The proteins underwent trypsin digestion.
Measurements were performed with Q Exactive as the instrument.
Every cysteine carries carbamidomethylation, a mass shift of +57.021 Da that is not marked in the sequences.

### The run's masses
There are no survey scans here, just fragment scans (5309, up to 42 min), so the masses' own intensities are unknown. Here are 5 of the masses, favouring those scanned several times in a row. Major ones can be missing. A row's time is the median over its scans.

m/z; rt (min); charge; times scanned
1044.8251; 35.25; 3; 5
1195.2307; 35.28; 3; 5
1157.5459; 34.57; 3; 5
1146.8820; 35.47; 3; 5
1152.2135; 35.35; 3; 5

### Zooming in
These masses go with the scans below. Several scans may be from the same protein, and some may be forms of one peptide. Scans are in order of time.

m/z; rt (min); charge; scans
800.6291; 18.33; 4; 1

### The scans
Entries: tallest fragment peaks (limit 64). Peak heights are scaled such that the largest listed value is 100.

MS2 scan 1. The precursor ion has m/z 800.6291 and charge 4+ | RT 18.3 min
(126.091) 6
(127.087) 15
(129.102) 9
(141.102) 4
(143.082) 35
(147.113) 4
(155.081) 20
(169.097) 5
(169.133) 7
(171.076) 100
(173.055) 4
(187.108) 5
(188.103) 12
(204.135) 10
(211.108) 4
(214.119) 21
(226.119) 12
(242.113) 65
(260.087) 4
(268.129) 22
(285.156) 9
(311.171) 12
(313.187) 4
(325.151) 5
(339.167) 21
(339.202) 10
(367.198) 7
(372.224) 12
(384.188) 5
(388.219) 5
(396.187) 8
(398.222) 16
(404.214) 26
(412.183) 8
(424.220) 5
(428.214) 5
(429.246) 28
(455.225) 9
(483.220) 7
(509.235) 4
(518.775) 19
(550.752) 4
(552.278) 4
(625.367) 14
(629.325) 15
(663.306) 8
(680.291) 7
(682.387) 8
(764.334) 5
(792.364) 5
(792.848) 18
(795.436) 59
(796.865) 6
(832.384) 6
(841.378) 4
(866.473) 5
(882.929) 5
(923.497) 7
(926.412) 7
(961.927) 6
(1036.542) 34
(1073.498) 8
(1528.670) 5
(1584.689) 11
Interpreted peaks:
m/z 147.113: y1 +K
m/z 204.135: y2 +G
m/z 372.224: y4 +PA
m/z 429.246: y5 +G
m/z 625.367: y7 +PV
m/z 313.187: y7(2+)
m/z 682.387: y8 +G
m/z 795.436: y9 +P[+15.9949]
m/z 398.222: y9(2+)
m/z 866.473: y10 +A
m/z 923.497: y11 +G
m/z 1036.542: y12 +P[+15.9949]
m/z 518.775: y12(2+)
m/z 173.055: b2 +DG
m/z 260.087: b3 +S
m/z 764.334: b16(2+)
m/z 1584.689: b17 +G
m/z 792.848: b17(2+)
m/z 841.378: b18(2+) +P
m/z 926.412: b20(2+) +P[+15.9949]G
m/z 961.927: b21(2+) +A
m/z 129.102: y1-H2O
m/z 187.108: y2-NH3
m/z 226.119: int. GPA
m/z 242.113: int. SGP
m/z 268.129: int. P[+15.9949]GP
m/z 311.171: int. GPVG
m/z 325.151: int. GPP[+15.9949]G
m/z 339.167: int. PP[+15.9949]GA
m/z 367.198: int. P[+15.9949]GPV
m/z 412.183: int. P[+15.9949]GAP[+15.9949]G
m/z 424.220: int. P[+15.9949]GPVG
m/z 483.220: int. P[+15.9949]GAP[+15.9949]GA
m/z 509.235: int. PP[+15.9949]GAP[+15.9949]G
Putative peptide: DGSP[+15.9949]GPKGDRGETGP[+15.9949]SGPP[+15.9949]GAP[+15.9949]GAP[+15.9949]GAP[+15.9949]GPVGPAGK (20%); DGSP[+15.9949]GP[+15.9949]KGDRGETGPSGPP[+15.9949]GAP[+15.9949]GAP[+15.9949]GAP[+15.9949]GPVGPAGK (20%)
These differ only in where the modification sits.

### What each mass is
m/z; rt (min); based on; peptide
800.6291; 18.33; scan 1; DGSP[+15.9949]GPKGDRGETGP[+15.9949]SGPP[+15.9949]GAP[+15.9949]GAP[+15.9949]GAP[+15.9949]GPVGPAGK (only a guess)